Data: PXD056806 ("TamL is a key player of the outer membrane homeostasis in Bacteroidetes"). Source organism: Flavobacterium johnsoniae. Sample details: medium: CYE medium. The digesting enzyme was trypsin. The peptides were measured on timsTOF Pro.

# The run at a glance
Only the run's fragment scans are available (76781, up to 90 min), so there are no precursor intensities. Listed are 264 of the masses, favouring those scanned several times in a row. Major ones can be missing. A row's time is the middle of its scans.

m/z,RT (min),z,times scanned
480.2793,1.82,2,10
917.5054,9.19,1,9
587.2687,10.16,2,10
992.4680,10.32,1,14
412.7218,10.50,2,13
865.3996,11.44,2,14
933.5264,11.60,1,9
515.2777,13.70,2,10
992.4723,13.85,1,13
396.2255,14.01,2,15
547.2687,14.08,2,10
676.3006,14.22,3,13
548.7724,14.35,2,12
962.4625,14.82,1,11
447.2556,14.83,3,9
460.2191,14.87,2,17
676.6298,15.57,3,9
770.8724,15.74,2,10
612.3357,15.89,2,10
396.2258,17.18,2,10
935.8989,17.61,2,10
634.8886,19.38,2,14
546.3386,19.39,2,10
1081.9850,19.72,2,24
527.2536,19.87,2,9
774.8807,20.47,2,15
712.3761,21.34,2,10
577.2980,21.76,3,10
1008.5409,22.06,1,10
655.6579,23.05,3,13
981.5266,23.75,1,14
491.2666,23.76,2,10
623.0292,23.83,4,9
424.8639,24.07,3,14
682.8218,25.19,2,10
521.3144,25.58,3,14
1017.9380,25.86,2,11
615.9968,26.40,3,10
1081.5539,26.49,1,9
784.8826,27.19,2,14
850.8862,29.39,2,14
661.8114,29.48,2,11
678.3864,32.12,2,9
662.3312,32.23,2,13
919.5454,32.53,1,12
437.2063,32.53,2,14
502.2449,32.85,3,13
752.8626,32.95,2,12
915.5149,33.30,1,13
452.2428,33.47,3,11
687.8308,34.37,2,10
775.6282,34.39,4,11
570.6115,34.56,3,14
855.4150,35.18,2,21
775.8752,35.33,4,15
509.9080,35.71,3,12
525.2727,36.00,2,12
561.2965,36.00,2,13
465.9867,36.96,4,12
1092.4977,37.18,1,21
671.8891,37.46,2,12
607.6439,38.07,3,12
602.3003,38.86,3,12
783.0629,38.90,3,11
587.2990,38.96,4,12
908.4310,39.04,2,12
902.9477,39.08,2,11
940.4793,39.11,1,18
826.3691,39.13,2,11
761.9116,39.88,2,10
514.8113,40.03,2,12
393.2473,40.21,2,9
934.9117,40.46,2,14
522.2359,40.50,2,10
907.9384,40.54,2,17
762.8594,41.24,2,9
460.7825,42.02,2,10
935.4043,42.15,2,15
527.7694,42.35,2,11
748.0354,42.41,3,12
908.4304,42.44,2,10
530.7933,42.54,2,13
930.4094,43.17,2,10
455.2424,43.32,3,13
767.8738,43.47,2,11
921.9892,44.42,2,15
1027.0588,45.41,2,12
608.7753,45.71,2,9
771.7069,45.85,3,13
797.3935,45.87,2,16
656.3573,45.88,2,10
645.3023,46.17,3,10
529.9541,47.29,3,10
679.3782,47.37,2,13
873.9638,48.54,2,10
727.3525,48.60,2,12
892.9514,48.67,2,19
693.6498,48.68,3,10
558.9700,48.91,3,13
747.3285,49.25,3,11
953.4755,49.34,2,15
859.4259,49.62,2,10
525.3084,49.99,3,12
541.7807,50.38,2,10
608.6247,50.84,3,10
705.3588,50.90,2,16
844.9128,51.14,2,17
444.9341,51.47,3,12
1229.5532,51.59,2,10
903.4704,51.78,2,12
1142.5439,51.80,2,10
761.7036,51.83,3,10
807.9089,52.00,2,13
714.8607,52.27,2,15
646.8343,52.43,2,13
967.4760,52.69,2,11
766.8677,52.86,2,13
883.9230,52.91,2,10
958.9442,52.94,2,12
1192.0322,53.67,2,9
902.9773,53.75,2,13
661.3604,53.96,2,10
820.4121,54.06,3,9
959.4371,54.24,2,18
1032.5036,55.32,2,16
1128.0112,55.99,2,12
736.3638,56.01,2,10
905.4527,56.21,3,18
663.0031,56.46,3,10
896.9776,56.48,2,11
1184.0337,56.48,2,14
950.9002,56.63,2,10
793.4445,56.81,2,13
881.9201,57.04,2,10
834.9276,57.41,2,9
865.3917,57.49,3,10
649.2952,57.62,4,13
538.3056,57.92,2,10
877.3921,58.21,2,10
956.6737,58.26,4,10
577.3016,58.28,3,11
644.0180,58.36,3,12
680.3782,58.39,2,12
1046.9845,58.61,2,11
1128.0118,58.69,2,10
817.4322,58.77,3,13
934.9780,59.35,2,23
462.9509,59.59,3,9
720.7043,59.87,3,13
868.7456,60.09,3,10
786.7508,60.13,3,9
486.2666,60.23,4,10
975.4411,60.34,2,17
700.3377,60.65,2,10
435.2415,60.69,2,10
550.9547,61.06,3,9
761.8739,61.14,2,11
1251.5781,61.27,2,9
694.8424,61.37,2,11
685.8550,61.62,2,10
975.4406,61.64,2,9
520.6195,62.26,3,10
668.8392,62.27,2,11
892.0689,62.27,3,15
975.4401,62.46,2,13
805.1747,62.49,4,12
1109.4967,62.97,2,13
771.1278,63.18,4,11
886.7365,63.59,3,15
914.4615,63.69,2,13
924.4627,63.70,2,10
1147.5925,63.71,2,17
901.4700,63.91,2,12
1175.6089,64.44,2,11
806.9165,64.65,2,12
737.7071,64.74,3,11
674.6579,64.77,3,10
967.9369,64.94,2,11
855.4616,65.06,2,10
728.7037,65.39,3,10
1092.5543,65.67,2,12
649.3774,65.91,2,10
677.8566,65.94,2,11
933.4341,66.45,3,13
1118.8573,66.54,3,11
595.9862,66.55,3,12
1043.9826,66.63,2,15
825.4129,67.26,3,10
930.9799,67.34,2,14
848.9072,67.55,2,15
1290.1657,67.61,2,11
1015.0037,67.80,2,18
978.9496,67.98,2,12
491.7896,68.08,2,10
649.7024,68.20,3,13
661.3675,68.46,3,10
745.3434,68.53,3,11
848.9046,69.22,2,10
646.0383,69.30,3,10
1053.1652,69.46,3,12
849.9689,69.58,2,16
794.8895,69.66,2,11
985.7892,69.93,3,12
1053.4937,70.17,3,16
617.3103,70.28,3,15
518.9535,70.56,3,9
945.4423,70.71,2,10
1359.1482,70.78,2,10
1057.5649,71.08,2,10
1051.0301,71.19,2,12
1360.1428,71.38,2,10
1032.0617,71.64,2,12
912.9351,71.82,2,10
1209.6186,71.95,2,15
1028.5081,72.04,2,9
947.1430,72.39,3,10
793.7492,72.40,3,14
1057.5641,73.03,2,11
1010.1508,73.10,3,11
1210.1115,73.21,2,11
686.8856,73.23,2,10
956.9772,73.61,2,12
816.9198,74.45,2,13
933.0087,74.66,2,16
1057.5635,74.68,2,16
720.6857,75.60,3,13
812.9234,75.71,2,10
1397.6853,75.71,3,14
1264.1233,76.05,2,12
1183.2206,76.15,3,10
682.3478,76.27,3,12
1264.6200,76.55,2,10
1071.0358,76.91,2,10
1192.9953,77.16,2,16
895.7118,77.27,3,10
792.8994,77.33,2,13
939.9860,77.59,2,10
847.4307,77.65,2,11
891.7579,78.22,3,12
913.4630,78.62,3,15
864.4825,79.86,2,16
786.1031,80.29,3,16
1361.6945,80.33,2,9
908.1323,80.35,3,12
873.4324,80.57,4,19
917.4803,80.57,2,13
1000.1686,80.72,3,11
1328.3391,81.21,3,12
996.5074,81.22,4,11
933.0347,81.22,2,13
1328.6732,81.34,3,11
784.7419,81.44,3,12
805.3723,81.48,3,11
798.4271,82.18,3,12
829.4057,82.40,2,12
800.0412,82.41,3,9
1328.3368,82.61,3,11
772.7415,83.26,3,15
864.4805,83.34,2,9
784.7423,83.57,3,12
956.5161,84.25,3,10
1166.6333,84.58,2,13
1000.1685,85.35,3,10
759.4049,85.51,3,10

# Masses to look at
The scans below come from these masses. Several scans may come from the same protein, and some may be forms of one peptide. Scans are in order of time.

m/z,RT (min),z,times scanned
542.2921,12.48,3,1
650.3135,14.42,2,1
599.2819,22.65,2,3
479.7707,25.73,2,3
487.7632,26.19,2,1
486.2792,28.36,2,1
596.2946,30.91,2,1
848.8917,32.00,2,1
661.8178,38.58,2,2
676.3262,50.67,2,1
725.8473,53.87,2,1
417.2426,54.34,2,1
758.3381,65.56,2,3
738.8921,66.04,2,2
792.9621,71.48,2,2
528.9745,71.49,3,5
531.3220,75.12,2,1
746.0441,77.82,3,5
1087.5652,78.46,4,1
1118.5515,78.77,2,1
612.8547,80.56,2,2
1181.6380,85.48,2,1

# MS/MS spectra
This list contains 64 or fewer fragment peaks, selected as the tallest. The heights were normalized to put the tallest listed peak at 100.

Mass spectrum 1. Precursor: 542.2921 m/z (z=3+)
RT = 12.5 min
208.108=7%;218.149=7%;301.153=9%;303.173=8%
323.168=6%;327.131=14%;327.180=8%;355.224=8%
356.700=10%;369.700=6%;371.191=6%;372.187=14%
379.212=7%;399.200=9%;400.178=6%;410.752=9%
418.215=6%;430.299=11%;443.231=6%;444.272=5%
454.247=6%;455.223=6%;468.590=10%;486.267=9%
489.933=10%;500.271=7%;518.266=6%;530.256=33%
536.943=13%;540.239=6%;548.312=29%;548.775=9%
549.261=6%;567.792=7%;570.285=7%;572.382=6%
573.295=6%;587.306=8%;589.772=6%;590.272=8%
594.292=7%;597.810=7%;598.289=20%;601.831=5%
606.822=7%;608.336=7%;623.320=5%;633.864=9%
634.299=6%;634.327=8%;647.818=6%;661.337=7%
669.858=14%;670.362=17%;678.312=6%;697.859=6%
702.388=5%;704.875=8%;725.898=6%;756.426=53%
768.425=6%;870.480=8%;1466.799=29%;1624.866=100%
Annotated peaks:
218.149  y2
430.299  y4
756.426  y7
870.480  y8
548.312  y10 2+
669.858  y12 2+
1466.799  y13
530.256  b5
598.289  b11 2+
647.818  b12 2+
661.337  y12-NH3 2+
589.772  b11-NH3 2+
1624.866  p
327.131  PND internal
372.187  KEN internal
590.272  b11-NH3 2+ M+1
670.362  y12 2+ M+1
Candidate: GTKENPKNPNDVLAK
Probability correct: 0.99
Protein: Uncharacterized protein (Fjoh_2166, A5FHW7)

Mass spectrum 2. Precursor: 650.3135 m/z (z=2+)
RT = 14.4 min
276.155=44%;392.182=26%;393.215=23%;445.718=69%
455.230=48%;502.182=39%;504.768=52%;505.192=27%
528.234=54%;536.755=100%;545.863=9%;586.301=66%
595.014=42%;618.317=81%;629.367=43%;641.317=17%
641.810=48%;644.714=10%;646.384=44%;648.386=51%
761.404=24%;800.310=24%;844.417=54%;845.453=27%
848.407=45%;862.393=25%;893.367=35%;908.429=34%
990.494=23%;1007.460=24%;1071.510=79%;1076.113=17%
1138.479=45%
Annotated peaks:
276.155  y2
646.384  y5
761.404  y6
908.429  y7
1071.510  y8
392.182  b3
445.718  y7-H2O 2+
893.367  b7-H2O
618.317  p-CH4SO 2+
641.317  p-H2O 2+
Candidate: EVYM(ox)DEKIEK
Probability correct: 0.99
Protein: MoxR-like ATPase (SAMN05444388_10999, A0A1M6P134)

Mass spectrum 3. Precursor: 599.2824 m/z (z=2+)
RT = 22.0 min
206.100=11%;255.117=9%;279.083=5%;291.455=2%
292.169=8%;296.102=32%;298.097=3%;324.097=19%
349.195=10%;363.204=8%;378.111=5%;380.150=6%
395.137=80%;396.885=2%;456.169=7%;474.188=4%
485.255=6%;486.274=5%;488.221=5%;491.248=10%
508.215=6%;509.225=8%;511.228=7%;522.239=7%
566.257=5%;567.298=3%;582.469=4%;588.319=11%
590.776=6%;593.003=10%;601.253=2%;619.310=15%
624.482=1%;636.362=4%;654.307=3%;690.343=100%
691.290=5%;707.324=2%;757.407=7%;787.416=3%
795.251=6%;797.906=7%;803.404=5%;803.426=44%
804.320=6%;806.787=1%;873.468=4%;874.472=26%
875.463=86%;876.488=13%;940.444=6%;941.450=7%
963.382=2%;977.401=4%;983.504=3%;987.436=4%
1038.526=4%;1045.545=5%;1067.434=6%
Annotated peaks:
491.248  y5
619.310  y6
690.343  y7
803.426  y8
874.472  y9
324.097  b2
395.137  b3
508.215  b4
707.324  b6
977.401  b9-NH3
296.102  a2
590.776  p-NH3 2+
Candidate: C(cam)YAIAQEASGK
Probability correct: 0.99
Protein: Polyribonucleotide nucleotidyltransferase (pnp, A5FJZ1)

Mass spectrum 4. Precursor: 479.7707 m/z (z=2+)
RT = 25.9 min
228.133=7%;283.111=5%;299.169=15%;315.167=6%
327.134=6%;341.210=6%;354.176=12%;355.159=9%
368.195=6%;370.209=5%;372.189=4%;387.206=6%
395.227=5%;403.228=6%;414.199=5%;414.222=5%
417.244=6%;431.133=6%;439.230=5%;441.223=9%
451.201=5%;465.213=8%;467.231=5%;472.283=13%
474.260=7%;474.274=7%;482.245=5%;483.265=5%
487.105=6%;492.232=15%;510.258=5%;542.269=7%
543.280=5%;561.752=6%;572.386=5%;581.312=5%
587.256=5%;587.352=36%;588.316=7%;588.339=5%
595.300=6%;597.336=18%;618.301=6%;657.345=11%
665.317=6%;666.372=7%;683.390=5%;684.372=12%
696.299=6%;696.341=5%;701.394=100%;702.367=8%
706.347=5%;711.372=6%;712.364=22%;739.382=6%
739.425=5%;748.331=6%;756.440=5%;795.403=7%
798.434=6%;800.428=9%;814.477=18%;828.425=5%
Annotated peaks:
403.228  y4
474.274  y5
587.352  y6
701.394  y7
814.477  y8
372.189  b4
684.372  y7-NH3
354.176  b4-H2O
355.159  b4-NH3
795.403  b9-NH3
299.169  NLA internal
315.167  SIN internal
370.209  LANA internal
Candidate: GSINLANAAK
Probability correct: 0.99
Protein: MoxR-like ATPase (SAMN05444388_10999, A0A1M6P134)

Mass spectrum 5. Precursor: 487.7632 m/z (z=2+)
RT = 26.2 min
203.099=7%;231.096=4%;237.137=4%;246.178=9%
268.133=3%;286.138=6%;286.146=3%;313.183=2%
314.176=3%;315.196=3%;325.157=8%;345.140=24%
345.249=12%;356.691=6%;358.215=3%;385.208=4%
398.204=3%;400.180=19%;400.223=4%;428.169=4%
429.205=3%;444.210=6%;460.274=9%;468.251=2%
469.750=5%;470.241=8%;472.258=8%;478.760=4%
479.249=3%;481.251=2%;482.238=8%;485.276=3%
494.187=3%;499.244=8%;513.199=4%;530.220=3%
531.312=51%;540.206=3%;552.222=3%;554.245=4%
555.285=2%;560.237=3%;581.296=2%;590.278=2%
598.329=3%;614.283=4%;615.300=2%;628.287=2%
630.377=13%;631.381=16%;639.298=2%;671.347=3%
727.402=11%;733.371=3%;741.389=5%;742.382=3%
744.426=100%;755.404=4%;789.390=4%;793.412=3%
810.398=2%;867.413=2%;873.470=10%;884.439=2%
Annotated peaks:
246.178  y2
345.249  y3
460.274  y4
531.312  y5
630.377  y6
744.426  y7
873.470  y8
231.096  b2
345.140  b3
444.210  b4
727.402  y7-NH3
810.398  b8-H2O
203.099  a2
478.760  p-H2O 2+
479.249  p-NH3 2+
286.138  VAD internal
385.208  VADV internal
400.180  NVAD internal
Candidate: TENVADVVK
Probability correct: 0.99
Protein: Polyribonucleotide nucleotidyltransferase (pnp, A5FJZ1)

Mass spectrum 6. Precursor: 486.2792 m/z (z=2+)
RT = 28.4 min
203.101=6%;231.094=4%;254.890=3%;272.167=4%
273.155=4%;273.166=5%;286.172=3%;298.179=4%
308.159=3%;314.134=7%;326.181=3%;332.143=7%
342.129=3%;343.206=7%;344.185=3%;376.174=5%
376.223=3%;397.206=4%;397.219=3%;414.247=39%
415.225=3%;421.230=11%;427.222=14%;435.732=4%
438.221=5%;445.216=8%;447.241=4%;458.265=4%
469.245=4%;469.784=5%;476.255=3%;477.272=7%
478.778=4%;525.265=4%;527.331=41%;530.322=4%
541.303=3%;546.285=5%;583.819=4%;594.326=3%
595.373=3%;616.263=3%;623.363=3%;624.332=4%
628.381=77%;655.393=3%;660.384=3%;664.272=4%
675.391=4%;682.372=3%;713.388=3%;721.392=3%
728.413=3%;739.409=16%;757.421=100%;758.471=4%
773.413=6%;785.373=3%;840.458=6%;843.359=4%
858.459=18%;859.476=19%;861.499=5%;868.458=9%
Annotated peaks:
272.167  y2
343.206  y3
414.247  y4
527.331  y5
628.381  y6
757.421  y7
858.459  y8
344.185  b3
326.181  y3-NH3
397.219  y4-NH3
739.409  y7-H2O
840.458  y8-H2O
421.230  y8-NH3 2+
427.222  b4-H2O
682.372  b7-H2O
477.272  p-H2O 2+
Candidate: LTETIAAPR
Probability correct: 0.99
Protein: Polyribonucleotide nucleotidyltransferase (pnp, A5FJZ1)

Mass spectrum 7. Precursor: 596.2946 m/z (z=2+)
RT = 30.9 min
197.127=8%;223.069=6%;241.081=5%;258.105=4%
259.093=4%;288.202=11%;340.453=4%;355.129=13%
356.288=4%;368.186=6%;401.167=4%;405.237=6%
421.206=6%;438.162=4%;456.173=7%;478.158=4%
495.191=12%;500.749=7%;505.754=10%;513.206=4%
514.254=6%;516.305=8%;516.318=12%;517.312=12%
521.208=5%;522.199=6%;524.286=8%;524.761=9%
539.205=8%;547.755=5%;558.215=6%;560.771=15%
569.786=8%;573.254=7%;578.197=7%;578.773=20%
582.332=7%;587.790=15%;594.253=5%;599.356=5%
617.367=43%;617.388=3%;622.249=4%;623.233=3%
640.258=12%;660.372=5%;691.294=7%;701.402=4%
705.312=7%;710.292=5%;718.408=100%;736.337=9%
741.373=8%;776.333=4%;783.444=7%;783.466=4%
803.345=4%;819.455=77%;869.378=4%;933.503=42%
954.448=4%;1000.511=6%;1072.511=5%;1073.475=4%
Annotated peaks:
288.202  y2
516.318  y4
617.367  y5
718.408  y6
819.455  y7
933.503  y8
259.093  b2
599.356  y5-H2O
241.081  b2-H2O
355.129  b3-H2O
456.173  b4-H2O
558.215  b5-NH3
587.790  p-NH3 2+
Candidate: EENTTTLDIR
Probability correct: 0.99
Protein: MoxR-like ATPase (SAMN05444388_10999, A0A1M6P134)

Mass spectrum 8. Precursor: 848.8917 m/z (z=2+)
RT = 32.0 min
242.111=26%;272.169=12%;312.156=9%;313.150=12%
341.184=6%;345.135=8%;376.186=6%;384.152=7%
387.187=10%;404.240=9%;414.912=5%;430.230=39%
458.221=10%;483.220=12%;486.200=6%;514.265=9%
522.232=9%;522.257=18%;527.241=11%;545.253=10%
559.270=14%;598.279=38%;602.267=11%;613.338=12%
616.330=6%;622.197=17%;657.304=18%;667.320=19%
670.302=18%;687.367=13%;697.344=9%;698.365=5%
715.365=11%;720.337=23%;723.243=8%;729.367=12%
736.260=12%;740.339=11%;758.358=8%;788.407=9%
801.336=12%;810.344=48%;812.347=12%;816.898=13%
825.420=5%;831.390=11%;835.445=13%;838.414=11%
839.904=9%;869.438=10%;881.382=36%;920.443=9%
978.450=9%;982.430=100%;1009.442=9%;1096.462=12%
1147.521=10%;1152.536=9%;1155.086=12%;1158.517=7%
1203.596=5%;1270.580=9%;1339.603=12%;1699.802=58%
Annotated peaks:
522.257  y4
810.344  y6
881.382  y7
982.430  y8
1152.536  y10
720.337  y13 2+
430.230  b5
545.253  b6
602.267  b7
715.365  b8
341.184  b4-H2O
527.241  b6-H2O
697.344  b8-H2O
869.438  b10-H2O
1158.517  b12-NH3
687.367  a8
816.898  p-CH4SO 2+
839.904  p-H2O 2+
387.187  DGIT internal
Candidate: VTGTADGITAC(cam)QM(ox)DIK
Probability correct: 0.90
Protein: Polyribonucleotide nucleotidyltransferase (pnp, A5FJZ1)

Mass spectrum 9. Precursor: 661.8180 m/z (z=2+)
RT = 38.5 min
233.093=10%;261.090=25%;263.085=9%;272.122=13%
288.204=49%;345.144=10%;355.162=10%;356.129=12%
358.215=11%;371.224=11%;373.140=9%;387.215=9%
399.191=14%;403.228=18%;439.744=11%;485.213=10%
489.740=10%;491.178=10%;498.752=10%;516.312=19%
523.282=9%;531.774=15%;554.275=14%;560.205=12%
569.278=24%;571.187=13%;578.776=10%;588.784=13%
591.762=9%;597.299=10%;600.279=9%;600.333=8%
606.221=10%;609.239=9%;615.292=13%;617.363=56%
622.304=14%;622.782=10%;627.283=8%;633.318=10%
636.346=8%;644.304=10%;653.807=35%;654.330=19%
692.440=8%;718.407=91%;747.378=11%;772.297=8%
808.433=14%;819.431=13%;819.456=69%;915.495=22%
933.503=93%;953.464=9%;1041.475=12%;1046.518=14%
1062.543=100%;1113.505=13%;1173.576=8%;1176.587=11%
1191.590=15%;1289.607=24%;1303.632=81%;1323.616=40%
Relative to scan 7, the neutral mass is about 131.05 Da heavier. Recurring here: scan 7's y2, y4, y5, y6, y7 and y8.
Annotated peaks:
288.204  y2
403.228  y3
516.312  y4
617.363  y5
718.407  y6
819.456  y7
933.503  y8
1062.543  y9
531.774  y9 2+
1191.590  y10
261.090  b2
600.333  y5-NH3
915.495  y8-H2O
1173.576  y10-H2O
233.093  a2
Candidate: MEENTTTLDIR
Probability correct: 0.99
Protein: MoxR-like ATPase (SAMN05444388_10999, A0A1M6P134)

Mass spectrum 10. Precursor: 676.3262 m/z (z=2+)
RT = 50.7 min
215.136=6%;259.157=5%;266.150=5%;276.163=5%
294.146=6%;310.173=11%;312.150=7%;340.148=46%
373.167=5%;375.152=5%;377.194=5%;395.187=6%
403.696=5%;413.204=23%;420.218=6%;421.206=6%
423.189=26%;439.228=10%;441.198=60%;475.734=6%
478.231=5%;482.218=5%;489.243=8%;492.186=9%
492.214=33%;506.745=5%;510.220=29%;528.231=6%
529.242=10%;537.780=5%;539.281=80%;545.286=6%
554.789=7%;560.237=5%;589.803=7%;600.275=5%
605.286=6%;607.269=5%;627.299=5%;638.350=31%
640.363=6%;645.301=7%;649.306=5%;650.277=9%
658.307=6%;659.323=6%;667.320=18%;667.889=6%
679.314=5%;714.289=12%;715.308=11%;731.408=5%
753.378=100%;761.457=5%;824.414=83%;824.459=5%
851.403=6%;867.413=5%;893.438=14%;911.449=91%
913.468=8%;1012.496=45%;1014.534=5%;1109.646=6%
Annotated peaks:
310.173  y2
539.281  y4
638.350  y5
753.378  y6
377.194  y6 2+
824.414  y7
911.449  y8
1012.496  y9
506.745  y9 2+
340.148  b3
441.198  b4
528.231  b5
714.289  b7
421.206  y3-NH3
893.438  y8-H2O
423.189  b4-H2O
510.220  b5-H2O
312.150  a3
413.204  a4
667.320  p-H2O 2+
375.152  TSAD internal
Candidate: (pyro)-QDLTSADVTQYK
Probability correct: 0.99
Protein: GldN (gldN, Q5EGM2)

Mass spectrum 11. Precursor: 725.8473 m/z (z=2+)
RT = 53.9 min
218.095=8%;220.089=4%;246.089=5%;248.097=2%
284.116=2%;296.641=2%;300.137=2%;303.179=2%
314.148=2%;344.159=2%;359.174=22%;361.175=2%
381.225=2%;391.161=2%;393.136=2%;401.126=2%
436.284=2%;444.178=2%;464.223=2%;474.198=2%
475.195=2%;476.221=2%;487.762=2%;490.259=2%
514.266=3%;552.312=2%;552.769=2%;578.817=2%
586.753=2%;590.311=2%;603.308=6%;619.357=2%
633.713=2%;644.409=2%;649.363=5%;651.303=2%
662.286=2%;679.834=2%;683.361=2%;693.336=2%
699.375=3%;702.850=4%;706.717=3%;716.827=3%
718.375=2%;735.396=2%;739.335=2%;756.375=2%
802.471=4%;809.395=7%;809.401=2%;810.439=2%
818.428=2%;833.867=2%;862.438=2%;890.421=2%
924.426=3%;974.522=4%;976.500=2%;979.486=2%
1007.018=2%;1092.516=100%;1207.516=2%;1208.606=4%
Annotated peaks:
552.312  y4
649.363  y5
809.395  y6
924.426  y7
1092.516  y9
603.308  y10 2+
246.089  b2
359.174  b3
218.095  a2
716.827  p-H2O 2+
Candidate: NMIPADC(cam)PYTIR
Probability correct: 0.99
Protein: Polyribonucleotide nucleotidyltransferase (pnp, A5FJZ1)

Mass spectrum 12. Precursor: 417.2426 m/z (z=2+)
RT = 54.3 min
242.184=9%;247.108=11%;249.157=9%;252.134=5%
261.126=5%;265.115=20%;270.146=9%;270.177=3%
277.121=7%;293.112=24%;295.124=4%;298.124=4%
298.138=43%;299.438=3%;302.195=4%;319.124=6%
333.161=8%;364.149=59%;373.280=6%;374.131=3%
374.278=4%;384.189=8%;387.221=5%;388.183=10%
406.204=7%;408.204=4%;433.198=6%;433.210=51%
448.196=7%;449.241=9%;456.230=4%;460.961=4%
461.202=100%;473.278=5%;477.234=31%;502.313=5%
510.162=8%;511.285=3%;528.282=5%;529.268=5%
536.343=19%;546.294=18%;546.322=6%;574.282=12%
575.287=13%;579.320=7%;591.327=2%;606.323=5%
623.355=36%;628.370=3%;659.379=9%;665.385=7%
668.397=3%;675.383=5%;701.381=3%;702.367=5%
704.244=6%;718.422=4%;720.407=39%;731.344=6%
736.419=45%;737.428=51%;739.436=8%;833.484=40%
Annotated peaks:
373.280  y3
536.343  y4
665.385  y5
736.419  y6
298.138  b3
461.202  b4
574.282  b5
242.184  y2-H2O
270.146  a3
433.210  a4
546.294  a5
364.149  AEY internal
477.234  AEYI internal
Candidate: PAEYILK
Probability correct: 0.95
Protein: GldN (gldN, Q5EGM2)

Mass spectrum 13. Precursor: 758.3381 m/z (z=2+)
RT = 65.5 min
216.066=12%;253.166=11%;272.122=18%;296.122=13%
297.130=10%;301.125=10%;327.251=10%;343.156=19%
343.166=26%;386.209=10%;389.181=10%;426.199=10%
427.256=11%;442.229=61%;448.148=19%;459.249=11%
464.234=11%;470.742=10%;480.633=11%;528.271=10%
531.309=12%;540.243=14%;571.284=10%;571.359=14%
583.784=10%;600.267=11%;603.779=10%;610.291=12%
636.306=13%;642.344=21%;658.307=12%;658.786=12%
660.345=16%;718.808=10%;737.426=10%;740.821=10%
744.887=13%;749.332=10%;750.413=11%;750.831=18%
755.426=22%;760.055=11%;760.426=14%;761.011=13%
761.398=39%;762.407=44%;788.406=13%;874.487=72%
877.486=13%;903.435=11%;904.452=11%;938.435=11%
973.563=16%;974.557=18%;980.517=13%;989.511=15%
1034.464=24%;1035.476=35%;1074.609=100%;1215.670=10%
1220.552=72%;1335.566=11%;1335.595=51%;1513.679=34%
Annotated peaks:
296.122  y2
531.309  b4
660.345  b5
788.406  b6
903.435  b7
1034.464  b8
1220.552  b9
253.166  b2-NH3
642.344  b5-H2O
658.786  b10-H2O 2+
749.332  p-H2O 2+
Candidate: IRNFEQDMWNY
Probability correct: 0.99
Protein: GldN (gldN, Q5EGM2)
Probable co-eluting peptide: VGDAVTVLPSLTESK/2 at m/z 758.42, with b3 272.122, b5 442.229, y4 464.234, b8 755.426, y8 874.487, y9 973.563, y10 1074.609

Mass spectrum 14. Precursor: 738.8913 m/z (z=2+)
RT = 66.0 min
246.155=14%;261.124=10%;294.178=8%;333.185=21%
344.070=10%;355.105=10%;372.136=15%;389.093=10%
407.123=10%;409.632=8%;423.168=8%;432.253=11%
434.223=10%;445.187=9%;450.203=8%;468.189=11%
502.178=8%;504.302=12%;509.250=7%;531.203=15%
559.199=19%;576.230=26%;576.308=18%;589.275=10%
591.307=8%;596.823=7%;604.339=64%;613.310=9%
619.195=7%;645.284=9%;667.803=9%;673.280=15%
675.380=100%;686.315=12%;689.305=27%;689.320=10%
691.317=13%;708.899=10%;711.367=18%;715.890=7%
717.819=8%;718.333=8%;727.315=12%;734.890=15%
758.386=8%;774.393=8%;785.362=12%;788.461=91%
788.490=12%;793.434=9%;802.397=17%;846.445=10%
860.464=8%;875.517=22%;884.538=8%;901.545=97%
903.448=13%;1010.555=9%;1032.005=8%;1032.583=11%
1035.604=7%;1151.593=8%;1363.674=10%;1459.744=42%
Annotated peaks:
246.155  y2
333.185  y3
432.253  y4
604.339  y6
675.380  y7
788.461  y8
901.545  y9
1032.583  y10
596.823  y11 2+
1363.674  y13
445.187  b4
576.230  b5
689.305  b6
802.397  b7
559.199  b5-NH3
785.362  b7-NH3
774.393  a7
Candidate: LGNC(cam)MLLATAVSAR
Probability correct: 0.99
Protein: Polyribonucleotide nucleotidyltransferase (pnp, A5FJZ1)

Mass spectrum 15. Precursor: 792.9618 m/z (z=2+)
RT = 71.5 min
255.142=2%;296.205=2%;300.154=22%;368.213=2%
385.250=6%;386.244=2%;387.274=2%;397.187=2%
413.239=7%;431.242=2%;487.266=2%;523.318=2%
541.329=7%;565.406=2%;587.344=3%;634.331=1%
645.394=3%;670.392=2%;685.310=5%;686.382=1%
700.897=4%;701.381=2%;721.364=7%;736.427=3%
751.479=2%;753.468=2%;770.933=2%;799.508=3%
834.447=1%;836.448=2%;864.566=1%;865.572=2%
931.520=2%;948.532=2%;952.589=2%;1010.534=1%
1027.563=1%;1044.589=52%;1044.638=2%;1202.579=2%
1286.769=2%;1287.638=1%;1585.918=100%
Annotated peaks:
487.266  y5
634.331  y6
721.364  y7
834.447  y8
1044.589  y10
700.897  y13 2+
736.427  y14 2+
300.154  b3
413.239  b4
541.329  b5
751.479  b7
864.566  b8
255.142  y2-NH3
1027.563  y10-NH3
523.318  b5-H2O
Candidate: LADLKPLISFGASPR
Probability correct: 0.99
Protein: MoxR-like ATPase (SAMN05444388_10999, A0A1M6P134)

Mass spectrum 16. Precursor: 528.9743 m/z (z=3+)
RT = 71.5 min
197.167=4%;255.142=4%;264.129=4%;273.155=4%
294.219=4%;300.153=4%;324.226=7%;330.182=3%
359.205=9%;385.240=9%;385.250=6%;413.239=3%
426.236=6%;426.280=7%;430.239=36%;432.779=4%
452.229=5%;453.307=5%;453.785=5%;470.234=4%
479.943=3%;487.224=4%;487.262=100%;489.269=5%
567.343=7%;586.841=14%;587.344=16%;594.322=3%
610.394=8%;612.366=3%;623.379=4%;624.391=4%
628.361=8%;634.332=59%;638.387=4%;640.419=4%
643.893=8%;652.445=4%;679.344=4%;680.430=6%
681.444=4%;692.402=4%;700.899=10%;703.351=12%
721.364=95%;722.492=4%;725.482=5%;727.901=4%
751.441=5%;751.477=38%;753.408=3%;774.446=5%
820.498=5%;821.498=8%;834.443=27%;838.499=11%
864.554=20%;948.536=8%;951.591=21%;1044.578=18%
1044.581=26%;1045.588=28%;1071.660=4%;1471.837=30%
Same neutral mass as scan 15, in a different charge state and at about the same time. The peaks in common include scan 15's b7, b8, y5, y6, y7, y8, y10 and y13 2+.
Annotated peaks:
359.205  y3
430.239  y4
487.262  y5
634.332  y6
721.364  y7
834.443  y8
1044.581  y10
586.841  y11 2+
700.899  y13 2+
1471.837  y14
300.153  b3
413.239  b4
638.387  b6
751.477  b7
864.554  b8
432.779  b8 2+
951.591  b9
255.142  y2-NH3
470.234  y5-NH3
703.351  y7-H2O
727.901  y14-NH3 2+
610.394  a6
324.226  PLI internal
587.344  y11 2+ M+1
1045.588  y10 M+1
Candidate: LADLKPLISFGASPR
Probability correct: 0.99
Protein: MoxR-like ATPase (SAMN05444388_10999, A0A1M6P134)

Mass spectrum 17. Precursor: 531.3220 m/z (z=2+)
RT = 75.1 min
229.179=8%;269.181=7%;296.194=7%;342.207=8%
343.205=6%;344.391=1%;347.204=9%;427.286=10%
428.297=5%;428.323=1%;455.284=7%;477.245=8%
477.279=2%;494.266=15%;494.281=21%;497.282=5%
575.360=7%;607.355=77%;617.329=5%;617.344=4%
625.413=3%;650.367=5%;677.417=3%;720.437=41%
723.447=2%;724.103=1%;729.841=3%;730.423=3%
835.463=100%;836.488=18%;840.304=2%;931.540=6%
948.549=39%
Annotated peaks:
347.204  y3
494.266  y4
607.355  y5
720.437  y6
835.463  y7
948.549  y8
342.207  b3
455.284  b4
477.245  y4-NH3
Candidate: ILDIIFATR
Probability correct: 0.99
Protein: MoxR-like ATPase (SAMN05444388_10999, A0A1M6P134)

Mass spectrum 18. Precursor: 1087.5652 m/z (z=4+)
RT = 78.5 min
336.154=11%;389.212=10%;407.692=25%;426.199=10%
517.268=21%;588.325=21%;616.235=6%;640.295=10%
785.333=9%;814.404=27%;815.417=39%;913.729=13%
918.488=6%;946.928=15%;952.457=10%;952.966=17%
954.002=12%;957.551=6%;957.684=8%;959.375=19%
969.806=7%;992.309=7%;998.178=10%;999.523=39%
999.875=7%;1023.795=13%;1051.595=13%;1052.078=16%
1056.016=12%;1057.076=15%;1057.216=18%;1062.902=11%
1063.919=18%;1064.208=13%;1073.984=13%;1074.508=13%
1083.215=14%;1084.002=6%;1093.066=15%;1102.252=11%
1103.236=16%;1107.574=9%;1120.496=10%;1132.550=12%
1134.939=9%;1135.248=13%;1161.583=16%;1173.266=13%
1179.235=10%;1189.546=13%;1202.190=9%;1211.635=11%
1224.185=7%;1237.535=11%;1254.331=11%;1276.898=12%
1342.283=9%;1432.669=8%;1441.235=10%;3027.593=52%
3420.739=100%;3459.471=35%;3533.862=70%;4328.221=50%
Annotated peaks:
389.212  y3
517.268  y4
814.404  y7
1161.583  y10
1051.595  b19 2+
3027.593  b27
1441.235  b26-NH3 2+
Candidate: QVTIGDSTFKLDRPFLVLATQNPVEQEGTYALPEAQVDR picked at isotope +1
Probability correct: 0.45
Alternatives: Q(deam)VTIGDSTFKLDRPFLVLATQNPVEQEGTYALPEAQVDR [0.05]
Deamidation and a 13C precursor both add about 1 Da.
Protein: MoxR-like ATPase (SAMN05444388_10999, A0A1M6P134), if the peptide is right

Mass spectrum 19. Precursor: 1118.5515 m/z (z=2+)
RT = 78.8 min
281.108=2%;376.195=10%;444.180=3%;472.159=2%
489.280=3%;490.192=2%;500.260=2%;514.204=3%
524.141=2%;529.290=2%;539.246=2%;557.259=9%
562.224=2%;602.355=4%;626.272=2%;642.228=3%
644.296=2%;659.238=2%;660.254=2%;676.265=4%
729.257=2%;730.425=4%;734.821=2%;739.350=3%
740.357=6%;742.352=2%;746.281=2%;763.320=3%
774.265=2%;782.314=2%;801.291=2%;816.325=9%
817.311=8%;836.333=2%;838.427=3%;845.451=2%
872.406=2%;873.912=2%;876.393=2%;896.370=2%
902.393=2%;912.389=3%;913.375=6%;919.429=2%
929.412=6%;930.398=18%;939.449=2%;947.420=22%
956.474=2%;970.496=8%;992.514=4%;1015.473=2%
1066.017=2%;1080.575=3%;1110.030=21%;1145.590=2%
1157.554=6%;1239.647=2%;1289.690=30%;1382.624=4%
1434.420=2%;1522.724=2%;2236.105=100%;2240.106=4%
Annotated peaks:
376.195  y3
489.280  y4
602.355  y5
730.425  y6
845.451  y7
992.514  y8
1289.690  y11
562.224  b5
676.265  b6
947.420  b9
1157.554  b11
659.238  b6-NH3
746.281  b7-NH3
816.325  b8-H2O
817.311  b8-NH3
929.412  b9-H2O
930.398  b9-NH3
919.429  a9
1110.030  p-NH3 2+
2236.105  p
Candidate: AFNDNNSALPISFDQILNSR
Probability correct: 0.99
Protein: GldN (gldN, Q5EGM2)

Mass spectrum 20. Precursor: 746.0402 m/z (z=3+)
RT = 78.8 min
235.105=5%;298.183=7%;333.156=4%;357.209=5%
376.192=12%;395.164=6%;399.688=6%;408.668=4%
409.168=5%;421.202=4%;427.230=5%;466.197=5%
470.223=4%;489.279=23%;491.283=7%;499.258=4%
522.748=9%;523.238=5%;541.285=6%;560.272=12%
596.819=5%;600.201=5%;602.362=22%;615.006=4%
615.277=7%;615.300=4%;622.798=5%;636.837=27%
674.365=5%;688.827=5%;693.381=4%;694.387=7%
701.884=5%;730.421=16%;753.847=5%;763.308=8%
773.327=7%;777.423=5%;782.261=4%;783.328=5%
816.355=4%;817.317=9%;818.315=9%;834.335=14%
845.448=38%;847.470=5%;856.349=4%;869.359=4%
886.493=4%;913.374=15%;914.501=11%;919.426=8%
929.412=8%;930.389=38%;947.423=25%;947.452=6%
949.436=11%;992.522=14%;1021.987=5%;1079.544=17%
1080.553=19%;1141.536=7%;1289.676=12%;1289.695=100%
Same neutral mass as scan 19, in a different charge state and at about the same time. The peaks in common include that scan's b9, y3, y4, y5, y6, y7, y8 and y11.
Annotated peaks:
376.192  y3
489.279  y4
602.362  y5
730.421  y6
845.448  y7
992.522  y8
1079.544  y9
596.819  y10 2+
1289.676  y11
701.884  y12 2+
333.156  b3
763.308  b7
834.335  b8
947.423  b9
636.837  y11-NH3 2+
693.381  y12-NH3 2+
817.317  b8-NH3
929.412  b9-H2O
930.389  b9-NH3
919.426  a9
560.272  PISFD internal
818.315  b8-NH3 M+1
1080.553  y9 M+1
Candidate: AFNDNNSALPISFDQILNSR
Probability correct: 0.99
Protein: GldN (gldN, Q5EGM2)

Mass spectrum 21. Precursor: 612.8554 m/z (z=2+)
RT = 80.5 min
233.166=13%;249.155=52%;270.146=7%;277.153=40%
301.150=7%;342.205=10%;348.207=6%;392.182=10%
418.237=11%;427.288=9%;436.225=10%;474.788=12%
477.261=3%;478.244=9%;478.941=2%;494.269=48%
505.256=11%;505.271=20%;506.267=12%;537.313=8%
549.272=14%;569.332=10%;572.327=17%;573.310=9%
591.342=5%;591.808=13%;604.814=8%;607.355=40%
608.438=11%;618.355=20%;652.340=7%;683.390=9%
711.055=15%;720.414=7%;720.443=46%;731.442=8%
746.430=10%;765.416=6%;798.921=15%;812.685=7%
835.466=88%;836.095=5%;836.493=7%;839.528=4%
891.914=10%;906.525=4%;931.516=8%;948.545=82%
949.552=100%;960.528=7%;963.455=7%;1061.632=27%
Relative to scan 17, the neutral mass is about 163.07 Da heavier. Shared peaks include that scan's y4, y5, y6, y7 and y8. Moved by the same mass: scan 17's b3 to 505.271 (b4 here), b4 to 618.355 (b5 here).
Annotated peaks:
494.269  y4
607.355  y5
720.443  y6
835.466  y7
418.237  y7 2+
948.545  y8
474.788  y8 2+
1061.632  y9
277.153  b2
505.271  b4
618.355  b5
731.442  b6
949.552  b8
931.516  b8-H2O
249.155  a2
342.205  ILD internal
Candidate: YILDIIFATR
Probability correct: 0.99
Protein: MoxR-like ATPase (SAMN05444388_10999, A0A1M6P134)

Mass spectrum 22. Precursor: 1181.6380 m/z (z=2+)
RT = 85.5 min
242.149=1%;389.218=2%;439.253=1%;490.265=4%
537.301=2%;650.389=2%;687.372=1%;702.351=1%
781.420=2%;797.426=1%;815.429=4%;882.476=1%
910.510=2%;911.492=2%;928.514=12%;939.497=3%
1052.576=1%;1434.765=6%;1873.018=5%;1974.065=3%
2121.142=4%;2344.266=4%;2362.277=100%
Annotated peaks:
537.301  y4
650.389  y5
781.420  y6
882.476  y7
939.497  y8
1052.576  y9
1434.765  y13
1873.018  y17
1974.065  y18
2121.142  y19
242.149  b2
389.218  b3
490.265  b4
702.351  b6
815.429  b7
928.514  b8
797.426  b7-H2O
910.510  b8-H2O
911.492  b8-NH3
2362.277  p
439.253  PDLL internal
Candidate: IQFTPDLLPADVIGTMIYNIK
Probability correct: 0.99
Protein: MoxR-like ATPase (SAMN05444388_10999, A0A1M6P134)

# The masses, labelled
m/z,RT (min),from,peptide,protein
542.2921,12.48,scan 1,GTKENPKNPNDVLAK,Uncharacterized protein (A5FHW7)
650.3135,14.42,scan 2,EVYM(ox)DEKIEK,MoxR-like ATPase (A0A1M6P134)
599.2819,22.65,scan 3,C(cam)YAIAQEASGK,pnp
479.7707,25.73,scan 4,GSINLANAAK,MoxR-like ATPase (A0A1M6P134)
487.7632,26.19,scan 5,TENVADVVK,pnp
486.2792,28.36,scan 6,LTETIAAPR,pnp
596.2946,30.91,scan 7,EENTTTLDIR,MoxR-like ATPase (A0A1M6P134)
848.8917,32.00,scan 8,VTGTADGITAC(cam)QM(ox)DIK,pnp
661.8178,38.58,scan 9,MEENTTTLDIR,MoxR-like ATPase (A0A1M6P134)
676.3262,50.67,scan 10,(pyro)-QDLTSADVTQYK,gldN
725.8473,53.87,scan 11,NMIPADC(cam)PYTIR,pnp
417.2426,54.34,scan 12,PAEYILK,gldN
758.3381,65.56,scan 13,IRNFEQDMWNY,gldN
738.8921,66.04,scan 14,LGNC(cam)MLLATAVSAR,pnp
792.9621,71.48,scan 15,LADLKPLISFGASPR,MoxR-like ATPase (A0A1M6P134)
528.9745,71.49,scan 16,LADLKPLISFGASPR,MoxR-like ATPase (A0A1M6P134)
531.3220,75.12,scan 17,ILDIIFATR,MoxR-like ATPase (A0A1M6P134)
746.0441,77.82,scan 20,AFNDNNSALPISFDQILNSR,gldN
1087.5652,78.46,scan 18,QVTIGDSTFKLDRPFLVLATQNPVEQEGTYALPEAQVDR picked at isotope +1 (only a guess),"MoxR-like ATPase (A0A1M6P134), if the peptide is right"
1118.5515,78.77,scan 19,AFNDNNSALPISFDQILNSR,gldN
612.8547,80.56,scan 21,YILDIIFATR,MoxR-like ATPase (A0A1M6P134)
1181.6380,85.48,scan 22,IQFTPDLLPADVIGTMIYNIK,MoxR-like ATPase (A0A1M6P134)

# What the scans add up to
- Scans 2, 4, 7, 9, 15, 16, 17, 21 and 22: 8 peptides of MoxR-like ATPase (SAMN05444388_10999, A0A1M6P134). These scans cover residues 1-11, 83-103, 229-248 and 255-279 of its 334 residues. Scan 18 may belong here too.
- Scans 3, 5, 6, 8, 11 and 14: 6 peptides of Polyribonucleotide nucleotidyltransferase (pnp, A5FJZ1). These scans cover residues 37-50, 257-267, 420-431, 500-515, 542-550 and 669-677 of its 714 residues.
- Scans 10, 12, 13, 19 and 20: 4 peptides of GldN (gldN, Q5EGM2). These scans cover residues 184-202, 260-279 and 319-329 of its 329 residues.